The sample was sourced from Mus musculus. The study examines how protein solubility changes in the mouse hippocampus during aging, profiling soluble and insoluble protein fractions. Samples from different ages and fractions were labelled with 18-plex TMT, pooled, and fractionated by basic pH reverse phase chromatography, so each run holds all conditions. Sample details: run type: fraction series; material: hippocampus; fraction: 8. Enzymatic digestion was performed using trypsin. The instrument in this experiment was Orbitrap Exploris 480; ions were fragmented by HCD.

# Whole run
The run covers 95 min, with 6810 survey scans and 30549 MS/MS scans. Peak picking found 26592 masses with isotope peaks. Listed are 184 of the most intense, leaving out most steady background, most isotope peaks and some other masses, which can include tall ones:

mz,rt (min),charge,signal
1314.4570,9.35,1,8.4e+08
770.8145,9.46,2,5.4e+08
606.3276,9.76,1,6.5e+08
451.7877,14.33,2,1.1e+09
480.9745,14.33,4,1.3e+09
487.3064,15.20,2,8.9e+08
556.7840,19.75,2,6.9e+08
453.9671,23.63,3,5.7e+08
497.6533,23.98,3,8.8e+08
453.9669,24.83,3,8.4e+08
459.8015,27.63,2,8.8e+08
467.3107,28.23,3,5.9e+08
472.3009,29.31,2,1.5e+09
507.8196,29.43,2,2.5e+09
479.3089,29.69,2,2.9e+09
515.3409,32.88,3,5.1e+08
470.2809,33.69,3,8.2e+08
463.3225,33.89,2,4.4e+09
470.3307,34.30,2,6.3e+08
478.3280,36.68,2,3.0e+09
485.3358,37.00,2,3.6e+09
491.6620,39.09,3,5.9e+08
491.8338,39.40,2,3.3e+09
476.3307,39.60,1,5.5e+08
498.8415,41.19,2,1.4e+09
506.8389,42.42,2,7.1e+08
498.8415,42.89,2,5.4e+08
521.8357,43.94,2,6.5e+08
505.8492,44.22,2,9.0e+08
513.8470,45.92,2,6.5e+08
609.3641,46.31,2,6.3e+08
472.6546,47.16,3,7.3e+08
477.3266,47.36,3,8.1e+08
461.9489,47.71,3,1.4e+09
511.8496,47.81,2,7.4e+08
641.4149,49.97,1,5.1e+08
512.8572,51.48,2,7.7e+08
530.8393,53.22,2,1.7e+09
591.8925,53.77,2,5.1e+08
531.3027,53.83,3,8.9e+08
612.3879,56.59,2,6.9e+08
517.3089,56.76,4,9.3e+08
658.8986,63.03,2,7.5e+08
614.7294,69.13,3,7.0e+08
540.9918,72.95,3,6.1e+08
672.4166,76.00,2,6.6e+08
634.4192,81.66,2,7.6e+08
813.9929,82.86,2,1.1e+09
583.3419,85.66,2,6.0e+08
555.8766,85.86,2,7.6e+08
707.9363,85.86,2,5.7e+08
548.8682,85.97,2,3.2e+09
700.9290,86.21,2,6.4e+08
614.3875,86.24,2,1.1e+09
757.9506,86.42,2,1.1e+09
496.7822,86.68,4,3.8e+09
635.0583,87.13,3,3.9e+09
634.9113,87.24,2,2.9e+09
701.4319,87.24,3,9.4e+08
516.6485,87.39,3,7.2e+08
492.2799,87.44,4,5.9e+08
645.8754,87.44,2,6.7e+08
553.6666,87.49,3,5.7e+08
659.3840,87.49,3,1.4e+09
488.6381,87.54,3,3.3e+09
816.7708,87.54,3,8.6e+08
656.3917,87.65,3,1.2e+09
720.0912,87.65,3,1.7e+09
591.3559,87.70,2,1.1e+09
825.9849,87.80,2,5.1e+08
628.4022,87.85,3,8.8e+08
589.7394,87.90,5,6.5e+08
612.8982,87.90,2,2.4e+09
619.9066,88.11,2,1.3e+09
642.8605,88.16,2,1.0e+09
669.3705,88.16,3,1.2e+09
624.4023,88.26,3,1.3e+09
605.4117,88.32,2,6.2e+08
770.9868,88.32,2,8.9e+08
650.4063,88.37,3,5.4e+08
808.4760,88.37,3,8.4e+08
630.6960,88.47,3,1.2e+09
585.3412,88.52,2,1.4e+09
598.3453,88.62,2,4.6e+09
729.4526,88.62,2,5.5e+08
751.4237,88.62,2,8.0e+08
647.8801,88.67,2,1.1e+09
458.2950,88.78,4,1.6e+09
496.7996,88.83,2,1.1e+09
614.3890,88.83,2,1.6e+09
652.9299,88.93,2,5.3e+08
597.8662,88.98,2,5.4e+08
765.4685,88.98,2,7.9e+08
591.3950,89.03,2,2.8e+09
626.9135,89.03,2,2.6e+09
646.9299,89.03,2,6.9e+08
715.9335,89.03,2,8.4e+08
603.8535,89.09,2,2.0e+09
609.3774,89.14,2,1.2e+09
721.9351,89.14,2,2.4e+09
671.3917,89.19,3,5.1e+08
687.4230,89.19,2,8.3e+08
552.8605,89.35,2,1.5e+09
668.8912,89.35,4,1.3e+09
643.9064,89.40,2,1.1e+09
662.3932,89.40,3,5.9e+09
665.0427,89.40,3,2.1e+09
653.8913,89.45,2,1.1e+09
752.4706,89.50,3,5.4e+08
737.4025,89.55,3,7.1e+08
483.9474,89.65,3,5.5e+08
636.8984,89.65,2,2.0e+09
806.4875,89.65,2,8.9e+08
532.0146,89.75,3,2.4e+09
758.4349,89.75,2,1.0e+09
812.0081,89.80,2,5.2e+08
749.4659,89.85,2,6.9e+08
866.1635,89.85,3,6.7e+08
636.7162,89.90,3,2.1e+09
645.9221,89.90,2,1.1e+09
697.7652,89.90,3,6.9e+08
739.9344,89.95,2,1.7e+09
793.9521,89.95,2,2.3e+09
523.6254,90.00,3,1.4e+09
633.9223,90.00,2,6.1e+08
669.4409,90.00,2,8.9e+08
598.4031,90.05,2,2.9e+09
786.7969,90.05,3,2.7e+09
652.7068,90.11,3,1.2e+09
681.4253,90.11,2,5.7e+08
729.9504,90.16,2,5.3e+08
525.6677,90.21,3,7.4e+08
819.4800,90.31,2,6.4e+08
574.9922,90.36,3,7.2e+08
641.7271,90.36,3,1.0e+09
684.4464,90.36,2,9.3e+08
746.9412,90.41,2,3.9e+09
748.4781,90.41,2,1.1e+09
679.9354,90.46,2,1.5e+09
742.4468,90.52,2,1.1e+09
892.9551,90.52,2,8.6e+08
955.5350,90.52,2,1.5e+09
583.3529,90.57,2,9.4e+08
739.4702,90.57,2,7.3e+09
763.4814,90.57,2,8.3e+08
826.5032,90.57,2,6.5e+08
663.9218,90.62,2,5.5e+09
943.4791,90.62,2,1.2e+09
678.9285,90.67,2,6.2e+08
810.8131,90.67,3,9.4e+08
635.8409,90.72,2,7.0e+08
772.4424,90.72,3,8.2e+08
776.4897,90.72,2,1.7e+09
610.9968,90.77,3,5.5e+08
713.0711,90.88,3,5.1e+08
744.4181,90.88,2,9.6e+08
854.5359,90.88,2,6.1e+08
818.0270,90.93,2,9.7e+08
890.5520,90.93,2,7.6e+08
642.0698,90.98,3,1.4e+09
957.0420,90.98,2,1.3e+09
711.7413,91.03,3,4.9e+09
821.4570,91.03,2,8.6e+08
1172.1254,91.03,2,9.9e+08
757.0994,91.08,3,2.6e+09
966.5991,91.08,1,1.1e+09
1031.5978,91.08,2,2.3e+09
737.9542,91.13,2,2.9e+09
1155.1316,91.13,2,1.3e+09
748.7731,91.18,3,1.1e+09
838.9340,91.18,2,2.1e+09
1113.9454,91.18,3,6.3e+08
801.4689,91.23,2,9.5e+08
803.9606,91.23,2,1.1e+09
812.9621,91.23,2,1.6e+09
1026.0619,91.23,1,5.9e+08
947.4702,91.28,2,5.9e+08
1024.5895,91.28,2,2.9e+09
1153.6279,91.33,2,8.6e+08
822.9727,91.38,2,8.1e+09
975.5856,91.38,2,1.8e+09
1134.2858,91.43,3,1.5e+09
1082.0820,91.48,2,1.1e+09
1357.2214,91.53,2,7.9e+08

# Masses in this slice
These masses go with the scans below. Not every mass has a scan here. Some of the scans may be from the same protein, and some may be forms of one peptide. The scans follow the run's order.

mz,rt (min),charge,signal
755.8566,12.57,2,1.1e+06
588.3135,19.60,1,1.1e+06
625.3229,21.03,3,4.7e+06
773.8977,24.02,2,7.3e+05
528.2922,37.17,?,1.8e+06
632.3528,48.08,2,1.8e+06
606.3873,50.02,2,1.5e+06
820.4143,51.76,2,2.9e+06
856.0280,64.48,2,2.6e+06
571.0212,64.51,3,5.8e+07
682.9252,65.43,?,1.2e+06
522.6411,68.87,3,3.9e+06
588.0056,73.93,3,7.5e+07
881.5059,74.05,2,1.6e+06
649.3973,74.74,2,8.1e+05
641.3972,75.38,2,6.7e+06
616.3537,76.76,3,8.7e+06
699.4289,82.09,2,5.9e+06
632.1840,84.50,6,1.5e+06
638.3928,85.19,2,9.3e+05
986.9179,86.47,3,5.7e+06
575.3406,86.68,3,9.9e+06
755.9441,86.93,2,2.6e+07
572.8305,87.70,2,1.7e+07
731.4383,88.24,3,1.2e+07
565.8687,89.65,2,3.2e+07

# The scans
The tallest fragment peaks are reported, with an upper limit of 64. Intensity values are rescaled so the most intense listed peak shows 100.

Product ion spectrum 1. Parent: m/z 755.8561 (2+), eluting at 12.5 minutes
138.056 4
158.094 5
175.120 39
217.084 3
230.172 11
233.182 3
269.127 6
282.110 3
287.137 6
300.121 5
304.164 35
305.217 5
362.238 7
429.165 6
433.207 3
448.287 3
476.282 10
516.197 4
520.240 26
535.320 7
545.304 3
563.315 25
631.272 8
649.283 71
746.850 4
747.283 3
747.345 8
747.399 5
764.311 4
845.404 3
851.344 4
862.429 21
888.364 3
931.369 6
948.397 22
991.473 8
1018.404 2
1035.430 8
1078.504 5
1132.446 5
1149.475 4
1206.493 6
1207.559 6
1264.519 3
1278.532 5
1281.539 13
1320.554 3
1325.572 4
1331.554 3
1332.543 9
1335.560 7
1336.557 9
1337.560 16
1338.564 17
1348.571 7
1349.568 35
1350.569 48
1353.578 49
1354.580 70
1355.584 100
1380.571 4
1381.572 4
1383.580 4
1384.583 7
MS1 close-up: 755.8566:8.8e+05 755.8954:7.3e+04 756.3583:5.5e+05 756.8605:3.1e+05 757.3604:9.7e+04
Fragment ions: y1-NH3 at 158.094, y1 at 175.120, internal-ES at 217.084, internal-PSD-H2O at 282.110, y2-NH3 at 287.137, internal-PSD at 300.121, y2 at 304.164, cleaved tag at 305.217, b1 at 362.238, internal-PSDE at 429.165, y3 at 433.207, a2 at 448.287, b2 at 476.282, internal-PSDES at 516.197, y4 at 520.240, a3 at 535.320, b3-H2O at 545.304, b3 at 563.315, y5-H2O at 631.272, y5 at 649.283, precursor-H2O^2+ at 746.850, y6-NH3 at 747.283, precursor-NH3^2+ at 747.345, b5 at 747.399, y6 at 764.311, b6-NH3 at 845.404, y7 at 851.344, b6 at 862.429, y8-NH3 at 931.369, y8 at 948.397, b7 at 991.473, y9-NH3 at 1018.404, y9 at 1035.430, b8 at 1078.504, y10-NH3 at 1132.446, y10 at 1149.475, b9 at 1207.559
Top candidate: [+304.2071]-GNSPSDESEER
P(correct): 0.99
Alternative assignments: -

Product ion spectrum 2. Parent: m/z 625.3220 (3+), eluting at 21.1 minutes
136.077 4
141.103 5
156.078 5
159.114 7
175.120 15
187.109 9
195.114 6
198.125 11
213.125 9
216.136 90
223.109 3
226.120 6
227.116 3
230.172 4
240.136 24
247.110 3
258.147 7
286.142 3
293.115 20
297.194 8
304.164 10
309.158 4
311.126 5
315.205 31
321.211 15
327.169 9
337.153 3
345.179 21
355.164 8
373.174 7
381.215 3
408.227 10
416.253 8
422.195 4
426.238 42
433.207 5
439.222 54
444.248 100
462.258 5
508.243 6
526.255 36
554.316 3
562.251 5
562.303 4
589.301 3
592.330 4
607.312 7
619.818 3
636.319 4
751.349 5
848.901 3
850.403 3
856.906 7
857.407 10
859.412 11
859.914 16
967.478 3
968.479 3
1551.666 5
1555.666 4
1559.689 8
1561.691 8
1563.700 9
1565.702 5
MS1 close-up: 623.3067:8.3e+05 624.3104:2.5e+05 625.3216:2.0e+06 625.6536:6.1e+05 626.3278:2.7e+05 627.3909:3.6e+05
Fragment ions: y1 at 175.120, y2 at 304.164, y3 at 433.207, y4 at 562.251, y6^2+ at 562.303, b5^2+ at 592.330, y7^2+ at 619.818, b3 at 636.319, b4 at 751.349
Top candidate: [+304.2071]-SEDDK[+304.2071]EEEER
P(correct): 0.90
Alternative assignments: -

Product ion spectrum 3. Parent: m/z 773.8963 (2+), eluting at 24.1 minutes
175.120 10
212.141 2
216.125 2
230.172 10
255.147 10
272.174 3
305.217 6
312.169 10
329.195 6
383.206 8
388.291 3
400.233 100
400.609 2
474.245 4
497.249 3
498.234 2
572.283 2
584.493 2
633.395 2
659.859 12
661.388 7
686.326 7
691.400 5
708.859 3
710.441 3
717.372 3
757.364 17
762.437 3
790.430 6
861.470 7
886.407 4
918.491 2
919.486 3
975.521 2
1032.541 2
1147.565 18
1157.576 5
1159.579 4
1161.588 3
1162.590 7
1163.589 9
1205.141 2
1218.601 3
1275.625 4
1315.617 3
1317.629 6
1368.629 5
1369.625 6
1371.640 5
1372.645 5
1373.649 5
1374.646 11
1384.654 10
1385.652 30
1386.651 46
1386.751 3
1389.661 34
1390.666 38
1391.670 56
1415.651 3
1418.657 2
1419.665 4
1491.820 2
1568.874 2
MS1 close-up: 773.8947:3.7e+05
Fragment ions: y1 at 175.120, y2-NH3 at 255.147, y2 at 272.174, cleaved tag at 305.217, y3-NH3 at 312.169, y3 at 329.195, y4-NH3 at 383.206, y4 at 400.233, y5-H2O at 497.249, y5-NH3 at 498.234, y6 at 572.283, a3 at 633.395, y11^2+ at 659.859, b3 at 661.388, y8 at 686.326, y12-NH3^2+ at 708.859, y12^2+ at 717.372, y9 at 757.364, a4 at 762.437, b4 at 790.430, b5 at 861.470, y10 at 886.407, b6 at 918.491, b7 at 975.521, b8 at 1032.541, b9 at 1147.565, b10 at 1218.601, b11 at 1275.625
Top candidate: [+42.0106]-ADK[+304.2071]EAGGGDAGPR
P(correct): 0.99
Alternative assignments: -

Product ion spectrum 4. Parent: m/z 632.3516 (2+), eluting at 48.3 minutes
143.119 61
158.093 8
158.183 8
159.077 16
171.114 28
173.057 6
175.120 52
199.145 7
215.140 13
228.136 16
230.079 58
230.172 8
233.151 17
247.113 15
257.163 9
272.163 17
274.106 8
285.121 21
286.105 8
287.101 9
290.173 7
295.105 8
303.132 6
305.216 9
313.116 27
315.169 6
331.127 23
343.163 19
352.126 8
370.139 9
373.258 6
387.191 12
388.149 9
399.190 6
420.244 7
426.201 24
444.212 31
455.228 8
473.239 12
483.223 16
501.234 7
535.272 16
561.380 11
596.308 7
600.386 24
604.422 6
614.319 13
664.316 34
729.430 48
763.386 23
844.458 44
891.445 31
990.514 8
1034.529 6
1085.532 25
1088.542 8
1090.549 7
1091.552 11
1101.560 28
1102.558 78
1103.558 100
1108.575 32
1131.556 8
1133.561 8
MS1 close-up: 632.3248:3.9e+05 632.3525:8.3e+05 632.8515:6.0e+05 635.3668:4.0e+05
Fragment ions: y1-NH3 at 158.093, y1 at 175.120, y2-NH3 at 257.163, cleaved tag at 305.216, y3 at 373.258, b1 at 420.244, b2 at 535.272, y5 at 600.386, b3 at 664.316, y6 at 729.430, b4 at 763.386, y7 at 844.458, b5 at 891.445, b6 at 990.514
Top candidate: [+304.2071]-DDEVQVVR
P(correct): 0.99
Alternative assignments: -

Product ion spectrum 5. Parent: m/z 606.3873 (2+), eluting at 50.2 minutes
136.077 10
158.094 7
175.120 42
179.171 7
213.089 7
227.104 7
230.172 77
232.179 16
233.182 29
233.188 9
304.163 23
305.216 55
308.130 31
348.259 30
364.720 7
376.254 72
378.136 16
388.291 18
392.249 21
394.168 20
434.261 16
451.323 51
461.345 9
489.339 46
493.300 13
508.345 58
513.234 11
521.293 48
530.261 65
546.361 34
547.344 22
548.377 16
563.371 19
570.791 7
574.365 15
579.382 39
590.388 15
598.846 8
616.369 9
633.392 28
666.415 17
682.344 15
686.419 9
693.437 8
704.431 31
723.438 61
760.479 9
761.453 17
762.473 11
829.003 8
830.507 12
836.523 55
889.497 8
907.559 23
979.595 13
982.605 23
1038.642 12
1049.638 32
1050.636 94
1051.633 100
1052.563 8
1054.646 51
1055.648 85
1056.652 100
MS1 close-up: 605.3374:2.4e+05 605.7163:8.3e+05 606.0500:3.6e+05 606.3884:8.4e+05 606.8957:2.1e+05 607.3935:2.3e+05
Fragment ions: cleaved tag at 305.216, a1 at 348.259, b1 at 376.254, y1 at 451.323, a2 at 461.345, b2 at 489.339, y2 at 508.345, b3 at 546.361, y3 at 579.382, b4 at 633.392, y4 at 666.415, b5-H2O at 686.419, b5 at 704.431, y5 at 723.438, b6 at 761.453, y6 at 836.523
Top candidate: [+304.2071]-ALGSAGK[+304.2071]
P(correct): 0.99
Alternative assignments: -

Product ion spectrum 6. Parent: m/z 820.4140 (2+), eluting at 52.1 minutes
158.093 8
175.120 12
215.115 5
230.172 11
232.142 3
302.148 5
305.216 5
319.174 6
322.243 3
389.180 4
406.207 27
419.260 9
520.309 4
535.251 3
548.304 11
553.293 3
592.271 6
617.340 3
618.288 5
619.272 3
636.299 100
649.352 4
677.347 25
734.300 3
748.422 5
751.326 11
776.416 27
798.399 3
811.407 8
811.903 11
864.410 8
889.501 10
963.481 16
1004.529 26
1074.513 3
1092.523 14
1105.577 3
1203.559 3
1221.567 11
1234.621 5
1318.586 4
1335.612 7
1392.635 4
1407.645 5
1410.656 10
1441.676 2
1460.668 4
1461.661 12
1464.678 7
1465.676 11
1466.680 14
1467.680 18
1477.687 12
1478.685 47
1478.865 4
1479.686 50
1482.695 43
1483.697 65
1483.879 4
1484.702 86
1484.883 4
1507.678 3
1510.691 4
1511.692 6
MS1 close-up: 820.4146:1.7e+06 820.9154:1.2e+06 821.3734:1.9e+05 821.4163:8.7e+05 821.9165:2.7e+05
Fragment ions: y1-NH3 at 158.093, y1 at 175.120, y2-NH3 at 215.115, y2 at 232.142, y3-NH3 at 302.148, cleaved tag at 305.216, y3 at 319.174, y4-NH3 at 389.180, y4 at 406.207, b1 at 419.260, a2 at 520.309, y5 at 535.251, b2 at 548.304, y6-H2O at 618.288, y6-NH3 at 619.272, y6 at 636.299, a3 at 649.352, b3 at 677.347, y7-NH3 at 734.300, a4 at 748.422, y7 at 751.326, b4 at 776.416, precursor-H2O^2+ at 811.407, precursor-NH3^2+ at 811.903, y8 at 864.410, b5 at 889.501, y9 at 963.481, b6 at 1004.529, y10-H2O at 1074.513, y10 at 1092.523, b7 at 1105.577, y11-H2O at 1203.559, y11 at 1221.567, b8 at 1234.621
Top candidate: [+304.2071]-NEEVLDTESSGR
P(correct): 0.99
Alternative assignments: -

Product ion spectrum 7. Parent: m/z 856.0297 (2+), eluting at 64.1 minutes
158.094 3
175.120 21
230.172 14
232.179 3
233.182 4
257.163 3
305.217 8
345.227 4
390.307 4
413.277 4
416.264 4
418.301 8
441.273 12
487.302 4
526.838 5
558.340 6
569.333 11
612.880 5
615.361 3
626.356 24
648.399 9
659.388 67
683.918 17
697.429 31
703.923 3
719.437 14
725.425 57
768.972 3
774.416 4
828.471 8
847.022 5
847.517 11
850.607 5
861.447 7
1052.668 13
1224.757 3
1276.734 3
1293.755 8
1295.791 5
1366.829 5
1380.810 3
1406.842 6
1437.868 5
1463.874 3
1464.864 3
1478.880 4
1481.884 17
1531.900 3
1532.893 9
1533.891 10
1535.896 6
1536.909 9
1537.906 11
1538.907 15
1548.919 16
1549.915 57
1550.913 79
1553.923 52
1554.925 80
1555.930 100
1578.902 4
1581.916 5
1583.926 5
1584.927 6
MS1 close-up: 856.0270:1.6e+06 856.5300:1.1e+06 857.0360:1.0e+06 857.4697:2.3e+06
Fragment ions: y1-NH3 at 158.094, y1 at 175.120, y2-NH3 at 257.163, cleaved tag at 305.217, y3 at 345.227, a1 at 390.307, y4 at 416.264, b1 at 418.301, y5 at 487.302, y6 at 558.340, b6^2+ at 612.880, b7^2+ at 648.399, y7 at 659.388, b8^2+ at 683.918, b9^2+ at 719.437, b10^2+ at 768.972, y8 at 774.416, precursor-H2O^2+ at 847.022, precursor-NH3^2+ at 847.517, b2 at 850.607, y9 at 861.447, b4 at 1052.668, b6 at 1224.757, y10-NH3 at 1276.734, y10 at 1293.755, b7 at 1295.791, b8 at 1366.829, b9 at 1437.868
Top candidate: [+304.2071]-LK[+304.2071]SDTAAAAVR
P(correct): 0.99
Alternative assignments: -

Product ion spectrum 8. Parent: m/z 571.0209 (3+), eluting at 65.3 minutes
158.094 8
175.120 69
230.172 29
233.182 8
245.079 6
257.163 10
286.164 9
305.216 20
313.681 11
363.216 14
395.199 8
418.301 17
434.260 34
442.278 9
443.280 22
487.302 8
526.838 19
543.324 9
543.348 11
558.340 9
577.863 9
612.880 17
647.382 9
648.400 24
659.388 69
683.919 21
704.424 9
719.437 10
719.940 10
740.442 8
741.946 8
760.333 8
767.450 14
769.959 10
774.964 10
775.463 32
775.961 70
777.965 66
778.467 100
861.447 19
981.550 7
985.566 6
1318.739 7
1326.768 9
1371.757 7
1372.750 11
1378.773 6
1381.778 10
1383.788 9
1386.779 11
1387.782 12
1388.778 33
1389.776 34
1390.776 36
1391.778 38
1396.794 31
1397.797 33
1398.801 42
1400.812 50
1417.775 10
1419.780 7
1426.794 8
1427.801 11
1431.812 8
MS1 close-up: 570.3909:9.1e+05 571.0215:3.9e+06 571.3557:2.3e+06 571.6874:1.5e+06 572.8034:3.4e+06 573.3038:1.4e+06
Same neutral mass as scan 7, in a different charge state. Shared peaks include scan 7's b7^2+, b8^2+, b9^2+, y1, y5, y6, y7 and y9.
Fragment ions: y1-NH3 at 158.094, y1 at 175.120, y2-NH3 at 257.163, cleaved tag at 305.216, b1 at 418.301, y5 at 487.302, b4^2+ at 526.838, y6 at 558.340, b6^2+ at 612.880, y10^2+ at 647.382, b7^2+ at 648.400, y7 at 659.388, b8^2+ at 683.919, b9^2+ at 719.437, b9^2+ 13C at 719.940, y9 at 861.447
Top candidate: [+304.2071]-LK[+304.2071]SDTAAAAVR
P(correct): 0.99
Alternative assignments: -

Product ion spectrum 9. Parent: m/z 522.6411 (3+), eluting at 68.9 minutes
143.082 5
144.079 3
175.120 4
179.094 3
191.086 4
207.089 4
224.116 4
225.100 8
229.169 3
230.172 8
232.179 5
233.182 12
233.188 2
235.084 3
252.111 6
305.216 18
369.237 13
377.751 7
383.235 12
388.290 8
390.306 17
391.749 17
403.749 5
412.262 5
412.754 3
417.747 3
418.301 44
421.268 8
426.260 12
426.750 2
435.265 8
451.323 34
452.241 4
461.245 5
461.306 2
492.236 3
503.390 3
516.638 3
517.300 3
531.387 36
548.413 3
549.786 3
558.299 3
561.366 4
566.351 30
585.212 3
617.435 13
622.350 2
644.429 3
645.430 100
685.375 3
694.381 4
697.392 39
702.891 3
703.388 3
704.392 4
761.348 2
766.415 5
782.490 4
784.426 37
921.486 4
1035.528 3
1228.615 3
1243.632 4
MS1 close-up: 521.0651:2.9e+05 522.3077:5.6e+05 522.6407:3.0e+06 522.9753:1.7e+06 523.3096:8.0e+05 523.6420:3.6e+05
Fragment ions: internal-HS-H2O at 207.089, internal-NH-CO at 224.116, internal-HS at 225.100, internal-NH at 252.111, cleaved tag at 305.216, b4-NH3^2+ at 383.235, a1 at 390.306, b4^2+ at 391.749, b1 at 418.301, b5-H2O^2+ at 426.260, b5-NH3^2+ at 426.750, b5^2+ at 435.265, y1 at 451.323, y5-H2O^2+ at 452.241, y5^2+ at 461.245, a2 at 503.390, precursor-H2O^3+ at 516.638, b2 at 531.387, b7-NH3^2+ at 549.786, b7^2+ at 558.299, y2 at 566.351, a3 at 617.435, b3 at 645.430, y3 at 697.392, y4-H2O at 766.415, b4 at 782.490, y4 at 784.426, y5 at 921.486, y6 at 1035.528
Top candidate: [+304.2071]-IINHSMDK[+304.2071]
P(correct): 0.99
Alternative assignments: -

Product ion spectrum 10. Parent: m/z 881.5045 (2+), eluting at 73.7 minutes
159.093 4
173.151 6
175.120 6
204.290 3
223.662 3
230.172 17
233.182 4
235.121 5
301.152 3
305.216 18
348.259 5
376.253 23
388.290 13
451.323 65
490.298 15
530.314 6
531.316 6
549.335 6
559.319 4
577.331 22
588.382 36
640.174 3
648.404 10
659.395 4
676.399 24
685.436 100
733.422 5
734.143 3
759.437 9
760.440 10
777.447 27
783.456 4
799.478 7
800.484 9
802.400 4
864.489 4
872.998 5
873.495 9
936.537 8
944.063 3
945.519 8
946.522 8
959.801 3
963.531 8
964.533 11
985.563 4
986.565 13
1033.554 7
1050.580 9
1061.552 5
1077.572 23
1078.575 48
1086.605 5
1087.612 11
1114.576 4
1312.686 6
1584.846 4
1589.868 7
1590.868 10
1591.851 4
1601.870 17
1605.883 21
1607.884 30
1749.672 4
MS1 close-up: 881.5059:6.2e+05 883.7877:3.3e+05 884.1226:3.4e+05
Fragment ions: W immonium at 159.093, internal-PH at 235.121, internal-NSV at 301.152, cleaved tag at 305.216, a1 at 348.259, b1 at 376.253, y1 at 451.323, b2 at 490.298, a3 at 549.335, b3-H2O at 559.319, b3 at 577.331, y2 at 588.382, a4 at 648.404, b4 at 676.399, y3 at 685.436, b5-H2O at 759.437, b5 at 777.447, y4 at 799.478, precursor-NH3^2+ at 872.998, precursor-NH3^2+ 13C at 873.495, b6-H2O at 945.519, b6-H2O 13C at 946.522, b6 at 963.531, y5 at 985.563, b7 at 1077.572, y6 at 1086.605
Top candidate: [+304.2071]-ANSVTWNPHK[+304.2071]
P(correct): 0.99
Alternative assignments: -

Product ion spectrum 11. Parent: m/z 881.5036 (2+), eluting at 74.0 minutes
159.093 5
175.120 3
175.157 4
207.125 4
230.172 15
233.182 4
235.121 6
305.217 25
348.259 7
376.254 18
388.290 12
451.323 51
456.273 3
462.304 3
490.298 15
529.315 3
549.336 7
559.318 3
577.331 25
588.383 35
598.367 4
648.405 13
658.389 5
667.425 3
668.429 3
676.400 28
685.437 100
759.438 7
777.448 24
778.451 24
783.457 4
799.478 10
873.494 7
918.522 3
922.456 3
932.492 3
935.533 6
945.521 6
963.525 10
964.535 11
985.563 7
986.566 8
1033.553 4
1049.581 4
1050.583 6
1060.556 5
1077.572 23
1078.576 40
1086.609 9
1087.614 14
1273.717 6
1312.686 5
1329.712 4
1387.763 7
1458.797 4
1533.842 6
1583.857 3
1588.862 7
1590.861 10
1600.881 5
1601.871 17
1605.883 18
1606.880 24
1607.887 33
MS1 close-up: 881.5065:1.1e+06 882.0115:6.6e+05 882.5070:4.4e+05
Same precursor as scan 10 and at about the same time. Recurring here: that scan's b6, b7, y1, y2, y3, y4, y5 and y6.
Fragment ions: W immonium at 159.093, internal-PH-CO at 207.125, internal-PH at 235.121, cleaved tag at 305.217, a1 at 348.259, b1 at 376.254, y1 at 451.323, a2 at 462.304, b2 at 490.298, a3 at 549.336, b3-H2O at 559.318, b3 at 577.331, y2 at 588.383, a4 at 648.405, b4-H2O at 658.389, y3-H2O at 667.425, b4 at 676.400, y3 at 685.437, b5-H2O at 759.438, b5 at 777.448, b5 13C at 778.451, y4 at 799.478, a6 at 935.533, b6-H2O at 945.521, b6 at 963.525, b6 13C at 964.535, y5 at 985.563, y5 13C at 986.566, a7 at 1049.581, b7 at 1077.572, y6 at 1086.609
Top candidate: [+304.2071]-ANSVTWNPHK[+304.2071]
P(correct): 0.99
Alternative assignments: -

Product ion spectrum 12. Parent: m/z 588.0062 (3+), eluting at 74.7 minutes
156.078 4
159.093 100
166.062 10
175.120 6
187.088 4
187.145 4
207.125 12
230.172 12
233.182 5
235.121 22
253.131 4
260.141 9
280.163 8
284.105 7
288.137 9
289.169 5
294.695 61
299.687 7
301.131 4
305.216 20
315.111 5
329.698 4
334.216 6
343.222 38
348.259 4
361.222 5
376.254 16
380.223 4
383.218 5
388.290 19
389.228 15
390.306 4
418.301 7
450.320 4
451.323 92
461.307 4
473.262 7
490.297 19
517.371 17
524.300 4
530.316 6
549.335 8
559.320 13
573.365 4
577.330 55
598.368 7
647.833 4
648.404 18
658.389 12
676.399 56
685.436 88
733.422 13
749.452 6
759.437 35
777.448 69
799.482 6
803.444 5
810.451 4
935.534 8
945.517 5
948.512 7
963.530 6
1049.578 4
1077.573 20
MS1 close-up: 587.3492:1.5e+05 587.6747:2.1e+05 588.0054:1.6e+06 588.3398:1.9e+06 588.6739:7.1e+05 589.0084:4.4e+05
The same neutral mass as scan 10, in a different charge state. The peaks in common include that scan's b3, b4, b5, b6, b7, y1, y3 and y4.
Fragment ions: W immonium at 159.093, internal-PH-CO at 207.125, internal-PH at 235.121, internal-TW-CO at 260.141, internal-TW at 288.137, y2^2+ at 294.695, internal-WN at 301.131, cleaved tag at 305.216, y3^2+ at 343.222, a1 at 348.259, b1 at 376.254, y1 at 451.323, b2 at 490.297, a3 at 549.335, b3-H2O at 559.320, b3 at 577.330, b9-NH3^2+ at 647.833, a4 at 648.404, b4-H2O at 658.389, b4 at 676.399, y3 at 685.436, a5 at 749.452, b5-H2O at 759.437, b5 at 777.448, y4 at 799.482, a6 at 935.534, b6-H2O at 945.517, b6 at 963.530, a7 at 1049.578, b7 at 1077.573
Top candidate: [+304.2071]-ANSVTWNPHK[+304.2071]
P(correct): 0.99
Alternative assignments: -

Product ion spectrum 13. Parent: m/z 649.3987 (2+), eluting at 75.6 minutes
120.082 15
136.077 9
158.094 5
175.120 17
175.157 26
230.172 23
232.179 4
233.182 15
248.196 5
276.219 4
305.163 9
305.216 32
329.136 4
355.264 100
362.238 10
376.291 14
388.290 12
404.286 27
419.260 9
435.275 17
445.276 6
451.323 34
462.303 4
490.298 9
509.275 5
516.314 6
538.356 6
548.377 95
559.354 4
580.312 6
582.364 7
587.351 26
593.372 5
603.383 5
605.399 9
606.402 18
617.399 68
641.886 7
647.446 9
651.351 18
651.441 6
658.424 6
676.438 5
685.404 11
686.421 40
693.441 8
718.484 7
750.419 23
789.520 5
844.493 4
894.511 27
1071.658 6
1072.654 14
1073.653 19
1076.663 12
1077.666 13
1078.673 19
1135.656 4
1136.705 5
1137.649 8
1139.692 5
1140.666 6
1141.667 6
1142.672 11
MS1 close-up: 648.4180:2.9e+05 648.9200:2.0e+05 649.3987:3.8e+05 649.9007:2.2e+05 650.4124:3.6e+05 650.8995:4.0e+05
Fragment ions: cleaved tag at 305.216, b1 at 362.238, b2-CH4SO at 445.276, y1 at 451.323, b2 at 509.275, b3-CH4SO at 516.314, y2 at 548.377, b3 at 580.312, b4-CH4SO at 587.351, precursor-CH4SO^2+ at 617.399, y3 at 647.446, b4 at 651.351, b5-CH4SO at 686.421, y4 at 718.484, b5 at 750.419, y5 at 789.520
Top candidate: [+304.2071]-GM[+15.9949]AAVPK[+304.2071]
P(correct): 0.99
Alternative assignments: -

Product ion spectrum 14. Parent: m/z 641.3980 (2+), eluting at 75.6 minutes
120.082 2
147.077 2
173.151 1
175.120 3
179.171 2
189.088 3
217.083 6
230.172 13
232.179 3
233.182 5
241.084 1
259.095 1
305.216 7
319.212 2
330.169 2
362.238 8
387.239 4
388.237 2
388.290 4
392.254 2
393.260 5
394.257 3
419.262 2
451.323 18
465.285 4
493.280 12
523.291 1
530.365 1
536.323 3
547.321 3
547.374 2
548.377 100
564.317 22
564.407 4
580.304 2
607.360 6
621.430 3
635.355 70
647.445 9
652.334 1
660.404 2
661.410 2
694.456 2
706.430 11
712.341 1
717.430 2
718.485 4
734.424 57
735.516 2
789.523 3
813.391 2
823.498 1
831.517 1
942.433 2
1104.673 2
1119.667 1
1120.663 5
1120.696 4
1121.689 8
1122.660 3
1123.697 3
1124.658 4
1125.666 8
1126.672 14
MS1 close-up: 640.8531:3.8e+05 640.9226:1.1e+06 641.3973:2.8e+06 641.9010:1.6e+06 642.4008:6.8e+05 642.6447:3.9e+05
Relative to scan 13, the neutral mass is about 16.00 Da lighter. Recurring here: that scan's b1, y1, y2, y3, y4 and y5. Shifted by that mass: scan 13's b2 to 493.280, b3 to 564.317, b4 to 635.355, b5 to 734.424.
Fragment ions: cleaved tag at 305.216, b1 at 362.238, y1 at 451.323, a2 at 465.285, b2 at 493.280, y2-H2O at 530.365, a3 at 536.323, y2 at 548.377, b3 at 564.317, a4 at 607.360, b4 at 635.355, y3 at 647.445, a5 at 706.430, y4 at 718.485, b5 at 734.424, y5 at 789.523
Top candidate: [+304.2071]-GMAAVPK[+304.2071]
P(correct): 0.98
Alternative assignments: -

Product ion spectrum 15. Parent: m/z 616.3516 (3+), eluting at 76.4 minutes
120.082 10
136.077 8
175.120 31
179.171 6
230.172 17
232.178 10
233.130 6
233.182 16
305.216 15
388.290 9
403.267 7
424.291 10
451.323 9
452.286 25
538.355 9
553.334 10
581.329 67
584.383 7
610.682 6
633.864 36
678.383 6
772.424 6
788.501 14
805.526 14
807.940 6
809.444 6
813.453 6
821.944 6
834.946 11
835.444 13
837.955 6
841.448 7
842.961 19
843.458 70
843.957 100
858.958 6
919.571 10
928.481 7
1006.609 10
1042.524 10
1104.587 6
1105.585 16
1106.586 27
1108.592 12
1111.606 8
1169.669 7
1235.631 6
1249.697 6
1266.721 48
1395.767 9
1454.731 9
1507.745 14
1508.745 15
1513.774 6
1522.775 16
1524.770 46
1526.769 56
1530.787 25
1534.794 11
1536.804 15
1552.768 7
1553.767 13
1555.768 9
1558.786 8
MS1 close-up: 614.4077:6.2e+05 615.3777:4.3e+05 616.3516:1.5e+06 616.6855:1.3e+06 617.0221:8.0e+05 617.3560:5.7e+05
Fragment ions: F immonium at 120.082, Y immonium at 136.077, y1 at 175.120, cleaved tag at 305.216, y4^2+ at 403.267, a1 at 424.291, b1 at 452.286, a2 at 553.334, b2 at 581.329, precursor-NH3^3+ at 610.682, y8^2+ at 633.864, b3 at 678.383, y4-NH3 at 788.501, y4 at 805.526, a4 at 813.453, b4 at 841.448, y5 at 919.571, b5 at 928.481, y6 at 1006.609, b6 at 1042.524, y7 at 1169.669, y8-NH3 at 1249.697, y8 at 1266.721, y9 at 1395.767
Top candidate: [+304.2071]-FEPYSNPTK[+304.2071]R
P(correct): 0.99
Alternative assignments: -

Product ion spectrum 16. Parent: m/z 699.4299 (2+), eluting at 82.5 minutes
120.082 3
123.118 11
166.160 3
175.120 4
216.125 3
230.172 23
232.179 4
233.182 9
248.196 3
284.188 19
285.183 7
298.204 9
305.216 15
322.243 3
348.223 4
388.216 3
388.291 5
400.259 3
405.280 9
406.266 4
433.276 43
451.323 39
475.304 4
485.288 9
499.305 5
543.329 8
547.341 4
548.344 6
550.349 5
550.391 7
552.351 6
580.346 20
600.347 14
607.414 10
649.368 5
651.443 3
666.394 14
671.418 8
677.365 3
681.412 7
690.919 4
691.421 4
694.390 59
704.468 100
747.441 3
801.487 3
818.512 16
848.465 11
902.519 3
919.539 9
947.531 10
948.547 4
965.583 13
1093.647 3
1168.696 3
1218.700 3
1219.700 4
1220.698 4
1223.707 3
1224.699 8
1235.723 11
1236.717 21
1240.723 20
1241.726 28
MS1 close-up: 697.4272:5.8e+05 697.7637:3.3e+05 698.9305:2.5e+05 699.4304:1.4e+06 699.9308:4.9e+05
Fragment ions: F immonium at 120.082, cleaved tag at 305.216, a1 at 405.280, b1 at 433.276, y1 at 451.323, y2 at 550.391, a2 at 552.351, b2 at 580.346, y3 at 607.414, a3 at 666.394, b3-NH3 at 677.365, precursor-NH3^2+ at 690.919, precursor-NH3^2+ 13C at 691.421, b3 at 694.390, y4 at 704.468, y5-NH3 at 801.487, y5 at 818.512, b5 at 848.465, a6 at 919.539, b6 at 947.531, y6-NH3 at 948.547, y6 at 965.583
Top candidate: [+304.2071]-QFNPGVK[+304.2071]
P(correct): 0.99
Alternative assignments: -

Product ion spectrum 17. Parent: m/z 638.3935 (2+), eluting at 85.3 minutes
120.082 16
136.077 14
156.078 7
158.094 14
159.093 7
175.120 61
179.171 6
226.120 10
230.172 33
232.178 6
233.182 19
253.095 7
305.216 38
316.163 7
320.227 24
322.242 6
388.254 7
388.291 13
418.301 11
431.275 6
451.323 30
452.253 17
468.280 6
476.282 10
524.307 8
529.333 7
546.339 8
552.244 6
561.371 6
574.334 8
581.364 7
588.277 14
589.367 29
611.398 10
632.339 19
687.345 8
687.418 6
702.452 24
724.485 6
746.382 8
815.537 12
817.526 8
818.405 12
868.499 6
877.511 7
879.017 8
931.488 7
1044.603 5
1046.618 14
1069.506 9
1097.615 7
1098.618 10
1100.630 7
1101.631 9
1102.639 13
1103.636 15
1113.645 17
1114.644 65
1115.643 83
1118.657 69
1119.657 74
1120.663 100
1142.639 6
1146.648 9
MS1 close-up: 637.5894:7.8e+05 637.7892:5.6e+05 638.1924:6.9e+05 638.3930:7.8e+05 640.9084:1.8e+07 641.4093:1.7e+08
Fragment ions: y1-NH3 at 158.094, y1 at 175.120, cleaved tag at 305.216, y3-NH3 at 316.163, b2 at 476.282, a3 at 561.371, y5 at 574.334, b3 at 589.367, y6 at 687.418, b4 at 702.452, b5 at 815.537
Top candidate: [+304.2071]-GNLLLQGTR
P(correct): 0.99
Alternative assignments: -

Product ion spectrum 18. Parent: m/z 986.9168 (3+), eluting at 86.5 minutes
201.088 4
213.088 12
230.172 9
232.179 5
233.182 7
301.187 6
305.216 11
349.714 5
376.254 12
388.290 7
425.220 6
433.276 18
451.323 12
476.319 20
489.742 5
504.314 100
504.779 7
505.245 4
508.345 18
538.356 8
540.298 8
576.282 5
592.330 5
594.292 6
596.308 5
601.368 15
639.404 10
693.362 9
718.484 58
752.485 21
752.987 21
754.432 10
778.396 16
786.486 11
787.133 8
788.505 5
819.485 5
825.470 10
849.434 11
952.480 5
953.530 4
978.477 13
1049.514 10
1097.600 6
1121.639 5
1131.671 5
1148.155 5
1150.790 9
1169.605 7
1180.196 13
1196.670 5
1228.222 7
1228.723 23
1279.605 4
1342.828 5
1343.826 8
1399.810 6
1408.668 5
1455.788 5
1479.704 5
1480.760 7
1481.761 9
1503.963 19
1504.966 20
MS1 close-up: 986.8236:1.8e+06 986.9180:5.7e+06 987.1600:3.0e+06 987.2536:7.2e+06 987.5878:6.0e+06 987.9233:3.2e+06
Fragment ions: cleaved tag at 305.216, b1 at 376.254, internal-APQQ at 425.220, b2 at 433.276, y1 at 451.323, a3 at 476.319, b3 at 504.314, y2 at 508.345, b4 at 601.368, y4 at 718.484, y8^2+ at 752.485, y8^2+ 13C at 752.987, internal-PQQK[+304.2071] at 786.486, b10 at 1097.600, y5 at 1150.790, b11 at 1196.670, y19^2+ at 1228.222, b14 at 1455.788, y8 at 1503.963, y8 13C at 1504.966
Top candidate: [+304.2071]-AGAPPPSGSAVSTAPQQK[+304.2071]PIGK[+304.2071]
P(correct): 0.99
Alternative assignments: -

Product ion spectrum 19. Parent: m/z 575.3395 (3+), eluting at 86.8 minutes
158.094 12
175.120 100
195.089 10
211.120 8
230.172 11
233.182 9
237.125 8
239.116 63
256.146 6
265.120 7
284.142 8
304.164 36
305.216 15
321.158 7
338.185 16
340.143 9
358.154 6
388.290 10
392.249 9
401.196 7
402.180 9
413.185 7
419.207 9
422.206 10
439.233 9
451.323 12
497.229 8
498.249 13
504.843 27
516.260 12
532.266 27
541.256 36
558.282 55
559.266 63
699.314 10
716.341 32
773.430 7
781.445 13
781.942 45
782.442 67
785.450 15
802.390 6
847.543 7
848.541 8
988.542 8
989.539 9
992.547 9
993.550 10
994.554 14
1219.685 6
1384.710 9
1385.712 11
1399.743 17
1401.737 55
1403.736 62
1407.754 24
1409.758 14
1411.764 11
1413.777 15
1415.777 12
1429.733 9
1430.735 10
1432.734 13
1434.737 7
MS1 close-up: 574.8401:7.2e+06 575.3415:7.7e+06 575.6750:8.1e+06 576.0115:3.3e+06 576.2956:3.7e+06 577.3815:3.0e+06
Fragment ions: y1-NH3 at 158.094, y1 at 175.120, y2 at 304.164, cleaved tag at 305.216, b1 at 392.249, b4^2+ at 504.843, y5-NH3 at 699.314, y5 at 716.341, y7 at 1219.685
Top candidate: [+304.2071]-SIAK[+304.2071]PWEER
P(correct): 0.98
Alternative assignments: -

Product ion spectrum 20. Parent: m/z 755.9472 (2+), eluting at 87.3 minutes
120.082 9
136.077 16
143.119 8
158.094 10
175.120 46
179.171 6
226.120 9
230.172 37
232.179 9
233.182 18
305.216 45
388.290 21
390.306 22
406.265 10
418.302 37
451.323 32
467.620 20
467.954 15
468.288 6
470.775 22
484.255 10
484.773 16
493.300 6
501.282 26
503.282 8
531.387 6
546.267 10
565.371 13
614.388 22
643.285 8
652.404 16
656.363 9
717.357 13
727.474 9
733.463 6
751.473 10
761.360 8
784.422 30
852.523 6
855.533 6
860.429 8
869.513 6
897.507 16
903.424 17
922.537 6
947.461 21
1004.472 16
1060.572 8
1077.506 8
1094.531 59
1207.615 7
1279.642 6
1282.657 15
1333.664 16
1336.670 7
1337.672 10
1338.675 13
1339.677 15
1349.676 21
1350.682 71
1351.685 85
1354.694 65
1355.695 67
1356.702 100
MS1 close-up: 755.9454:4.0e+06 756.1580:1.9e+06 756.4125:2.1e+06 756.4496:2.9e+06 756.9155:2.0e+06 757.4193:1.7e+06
Fragment ions: Y immonium at 136.077, cleaved tag at 305.216, b1 at 406.265, y1 at 451.323, b2 at 493.300, y2 at 614.388, b3 at 656.363, y3 at 727.474, b4 at 784.422, y4 at 855.533, a5 at 869.513, b5 at 897.507, b6 at 1060.572
Top candidate: [+304.2071]-TSYQIYK[+304.2071]
P(correct): 0.90
Alternative assignments: -

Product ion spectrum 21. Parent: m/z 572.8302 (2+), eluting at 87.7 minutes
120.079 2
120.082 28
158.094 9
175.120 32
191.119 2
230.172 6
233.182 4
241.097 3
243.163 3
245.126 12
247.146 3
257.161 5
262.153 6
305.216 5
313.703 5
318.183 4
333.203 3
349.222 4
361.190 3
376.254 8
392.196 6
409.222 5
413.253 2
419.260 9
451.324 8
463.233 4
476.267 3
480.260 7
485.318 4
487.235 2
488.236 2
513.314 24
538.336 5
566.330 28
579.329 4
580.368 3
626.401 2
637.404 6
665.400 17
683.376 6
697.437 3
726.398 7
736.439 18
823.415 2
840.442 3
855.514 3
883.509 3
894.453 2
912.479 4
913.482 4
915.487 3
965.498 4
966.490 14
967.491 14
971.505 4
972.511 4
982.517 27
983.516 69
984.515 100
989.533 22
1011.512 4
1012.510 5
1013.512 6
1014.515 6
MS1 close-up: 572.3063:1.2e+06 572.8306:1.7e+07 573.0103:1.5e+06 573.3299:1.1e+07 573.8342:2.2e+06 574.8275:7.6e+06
Fragment ions: F immonium at 120.082, y1-NH3 at 158.094, y1 at 175.120, y2-NH3 at 245.126, y2 at 262.153, cleaved tag at 305.216, internal-FVA at 318.183, y3-NH3 at 392.196, y3 at 409.222, b1 at 419.260, y4-NH3 at 463.233, y4 at 480.260, a2 at 538.336, b2 at 566.330, y5 at 579.329, a3 at 637.404, b3 at 665.400, y6 at 726.398, b4 at 736.439, a5 at 855.514, b5 at 883.509
Top candidate: [+304.2071]-NFVAFSR
P(correct): 0.99
Alternative assignments: -

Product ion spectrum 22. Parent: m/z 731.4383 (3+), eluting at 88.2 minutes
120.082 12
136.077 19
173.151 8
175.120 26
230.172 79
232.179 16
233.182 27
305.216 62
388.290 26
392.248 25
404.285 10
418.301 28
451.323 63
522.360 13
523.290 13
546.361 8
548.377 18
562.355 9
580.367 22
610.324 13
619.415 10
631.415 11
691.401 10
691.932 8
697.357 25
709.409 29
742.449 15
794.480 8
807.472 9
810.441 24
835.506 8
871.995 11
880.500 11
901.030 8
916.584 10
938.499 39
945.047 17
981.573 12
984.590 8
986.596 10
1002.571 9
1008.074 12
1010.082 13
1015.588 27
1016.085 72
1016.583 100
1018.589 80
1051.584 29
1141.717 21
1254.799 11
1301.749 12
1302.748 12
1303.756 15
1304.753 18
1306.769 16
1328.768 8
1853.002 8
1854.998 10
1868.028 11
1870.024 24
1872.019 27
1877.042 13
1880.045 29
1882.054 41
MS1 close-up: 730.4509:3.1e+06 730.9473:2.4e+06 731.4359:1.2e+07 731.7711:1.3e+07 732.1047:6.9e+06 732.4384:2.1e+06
Fragment ions: cleaved tag at 305.216, b1 at 392.248, y1 at 451.323, b2 at 523.290, y2-H2O at 562.355, y2 at 580.367, b3 at 610.324, y3-H2O at 691.401, y6^2+ at 691.932, b4 at 697.357, y3 at 709.409, b8^2+ at 742.449, b5 at 810.441, y9^2+ at 835.506, y10^2+ at 901.030, b6 at 938.499, b7 at 1051.584, y4 at 1141.717, y5 at 1254.799
Top candidate: [+304.2071]-SMSSLQIK[+304.2071]EEK[+304.2071]
P(correct): 0.99
Alternative assignments: -

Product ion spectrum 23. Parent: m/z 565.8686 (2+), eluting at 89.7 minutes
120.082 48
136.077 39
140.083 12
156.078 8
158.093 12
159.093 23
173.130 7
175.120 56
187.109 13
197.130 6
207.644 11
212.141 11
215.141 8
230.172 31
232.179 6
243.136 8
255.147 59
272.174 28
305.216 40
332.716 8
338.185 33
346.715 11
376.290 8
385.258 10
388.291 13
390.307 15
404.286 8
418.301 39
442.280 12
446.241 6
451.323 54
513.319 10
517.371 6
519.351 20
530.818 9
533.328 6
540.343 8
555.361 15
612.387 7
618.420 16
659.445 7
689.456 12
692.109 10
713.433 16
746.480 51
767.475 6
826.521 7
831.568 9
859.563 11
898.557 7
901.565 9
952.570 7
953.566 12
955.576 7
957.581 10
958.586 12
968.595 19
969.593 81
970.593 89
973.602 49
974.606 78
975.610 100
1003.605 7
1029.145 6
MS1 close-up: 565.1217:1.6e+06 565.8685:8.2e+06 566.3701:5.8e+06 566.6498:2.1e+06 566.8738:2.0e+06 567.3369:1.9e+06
Fragment ions: y1-NH3 at 158.093, y1 at 175.120, y2-NH3 at 255.147, y2 at 272.174, cleaved tag at 305.216, y3 at 385.258, a1 at 390.307, b1 at 418.301, y4 at 442.280, y5 at 513.319, b2 at 519.351, y6 at 612.387, b3 at 618.420, b4 at 689.456, y7 at 713.433, b5 at 746.480, a6 at 831.568, b6 at 859.563
Top candidate: [+304.2071]-LTVAGLPR
P(correct): 0.99
Alternative assignments: -

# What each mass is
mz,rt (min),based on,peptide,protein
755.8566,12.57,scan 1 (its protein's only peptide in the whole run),[+304.2071]-GNSPSDESEER,Astn1 (rests on one peptide)
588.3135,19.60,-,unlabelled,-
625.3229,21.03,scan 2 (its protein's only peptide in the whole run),[+304.2071]-SEDDK[+304.2071]EEEER,Ccar1 (rests on one peptide)
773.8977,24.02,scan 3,[+42.0106]-ADK[+304.2071]EAGGGDAGPR,Hspa12a
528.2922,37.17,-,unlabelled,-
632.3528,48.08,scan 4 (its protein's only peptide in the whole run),[+304.2071]-DDEVQVVR,Rpl26 (rests on one peptide)
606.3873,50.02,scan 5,[+304.2071]-ALGSAGK[+304.2071],Neo1
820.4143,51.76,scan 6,[+304.2071]-NEEVLDTESSGR,Neo1
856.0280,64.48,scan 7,[+304.2071]-LK[+304.2071]SDTAAAAVR,Uba1
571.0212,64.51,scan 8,[+304.2071]-LK[+304.2071]SDTAAAAVR,Uba1
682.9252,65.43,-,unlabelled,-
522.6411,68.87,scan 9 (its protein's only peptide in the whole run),[+304.2071]-IINHSMDK[+304.2071],Chd3 (rests on one peptide)
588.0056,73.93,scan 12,[+304.2071]-ANSVTWNPHK[+304.2071],Gad1 (or a close relative)
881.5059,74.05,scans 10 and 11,[+304.2071]-ANSVTWNPHK[+304.2071],Gad1 (or a close relative)
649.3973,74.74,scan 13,[+304.2071]-GM[+15.9949]AAVPK[+304.2071],Gad1
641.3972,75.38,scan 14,[+304.2071]-GMAAVPK[+304.2071],Gad1
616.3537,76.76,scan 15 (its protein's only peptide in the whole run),[+304.2071]-FEPYSNPTK[+304.2071]R,Hnrnpm (rests on one peptide)
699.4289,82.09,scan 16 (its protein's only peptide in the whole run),[+304.2071]-QFNPGVK[+304.2071],Kng1 (rests on one peptide)
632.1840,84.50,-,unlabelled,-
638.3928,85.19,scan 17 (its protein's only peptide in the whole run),[+304.2071]-GNLLLQGTR,Cspg4 (rests on one peptide)
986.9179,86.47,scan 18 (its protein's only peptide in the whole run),[+304.2071]-AGAPPPSGSAVSTAPQQK[+304.2071]PIGK[+304.2071],Srpk2 (rests on one peptide)
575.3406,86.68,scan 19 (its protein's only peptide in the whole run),[+304.2071]-SIAK[+304.2071]PWEER,Rbm15b (rests on one peptide)
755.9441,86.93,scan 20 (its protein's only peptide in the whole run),[+304.2071]-TSYQIYK[+304.2071],Ttc39b (rests on one peptide)
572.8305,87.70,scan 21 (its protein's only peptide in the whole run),[+304.2071]-NFVAFSR,Klhl22 (rests on one peptide)
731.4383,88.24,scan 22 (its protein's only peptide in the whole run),[+304.2071]-SMSSLQIK[+304.2071]EEK[+304.2071],Ddx19a (rests on one peptide)
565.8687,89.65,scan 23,[+304.2071]-LTVAGLPR,Neo1

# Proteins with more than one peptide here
- Scans 5, 6 and 23: 3 peptides of Neogenin (Neo1, P97798). These scans cover residues 157-164, 296-307 and 1096-1102 of its 1492 residues.
- Scans 10, 11, 12, 13 and 14: 2 peptides of Glutamate decarboxylase 1 (Gad1, P48318). These scans cover residues 274-280 and 395-404 of its 593 residues. 1 of the peptides could also come from a close relative.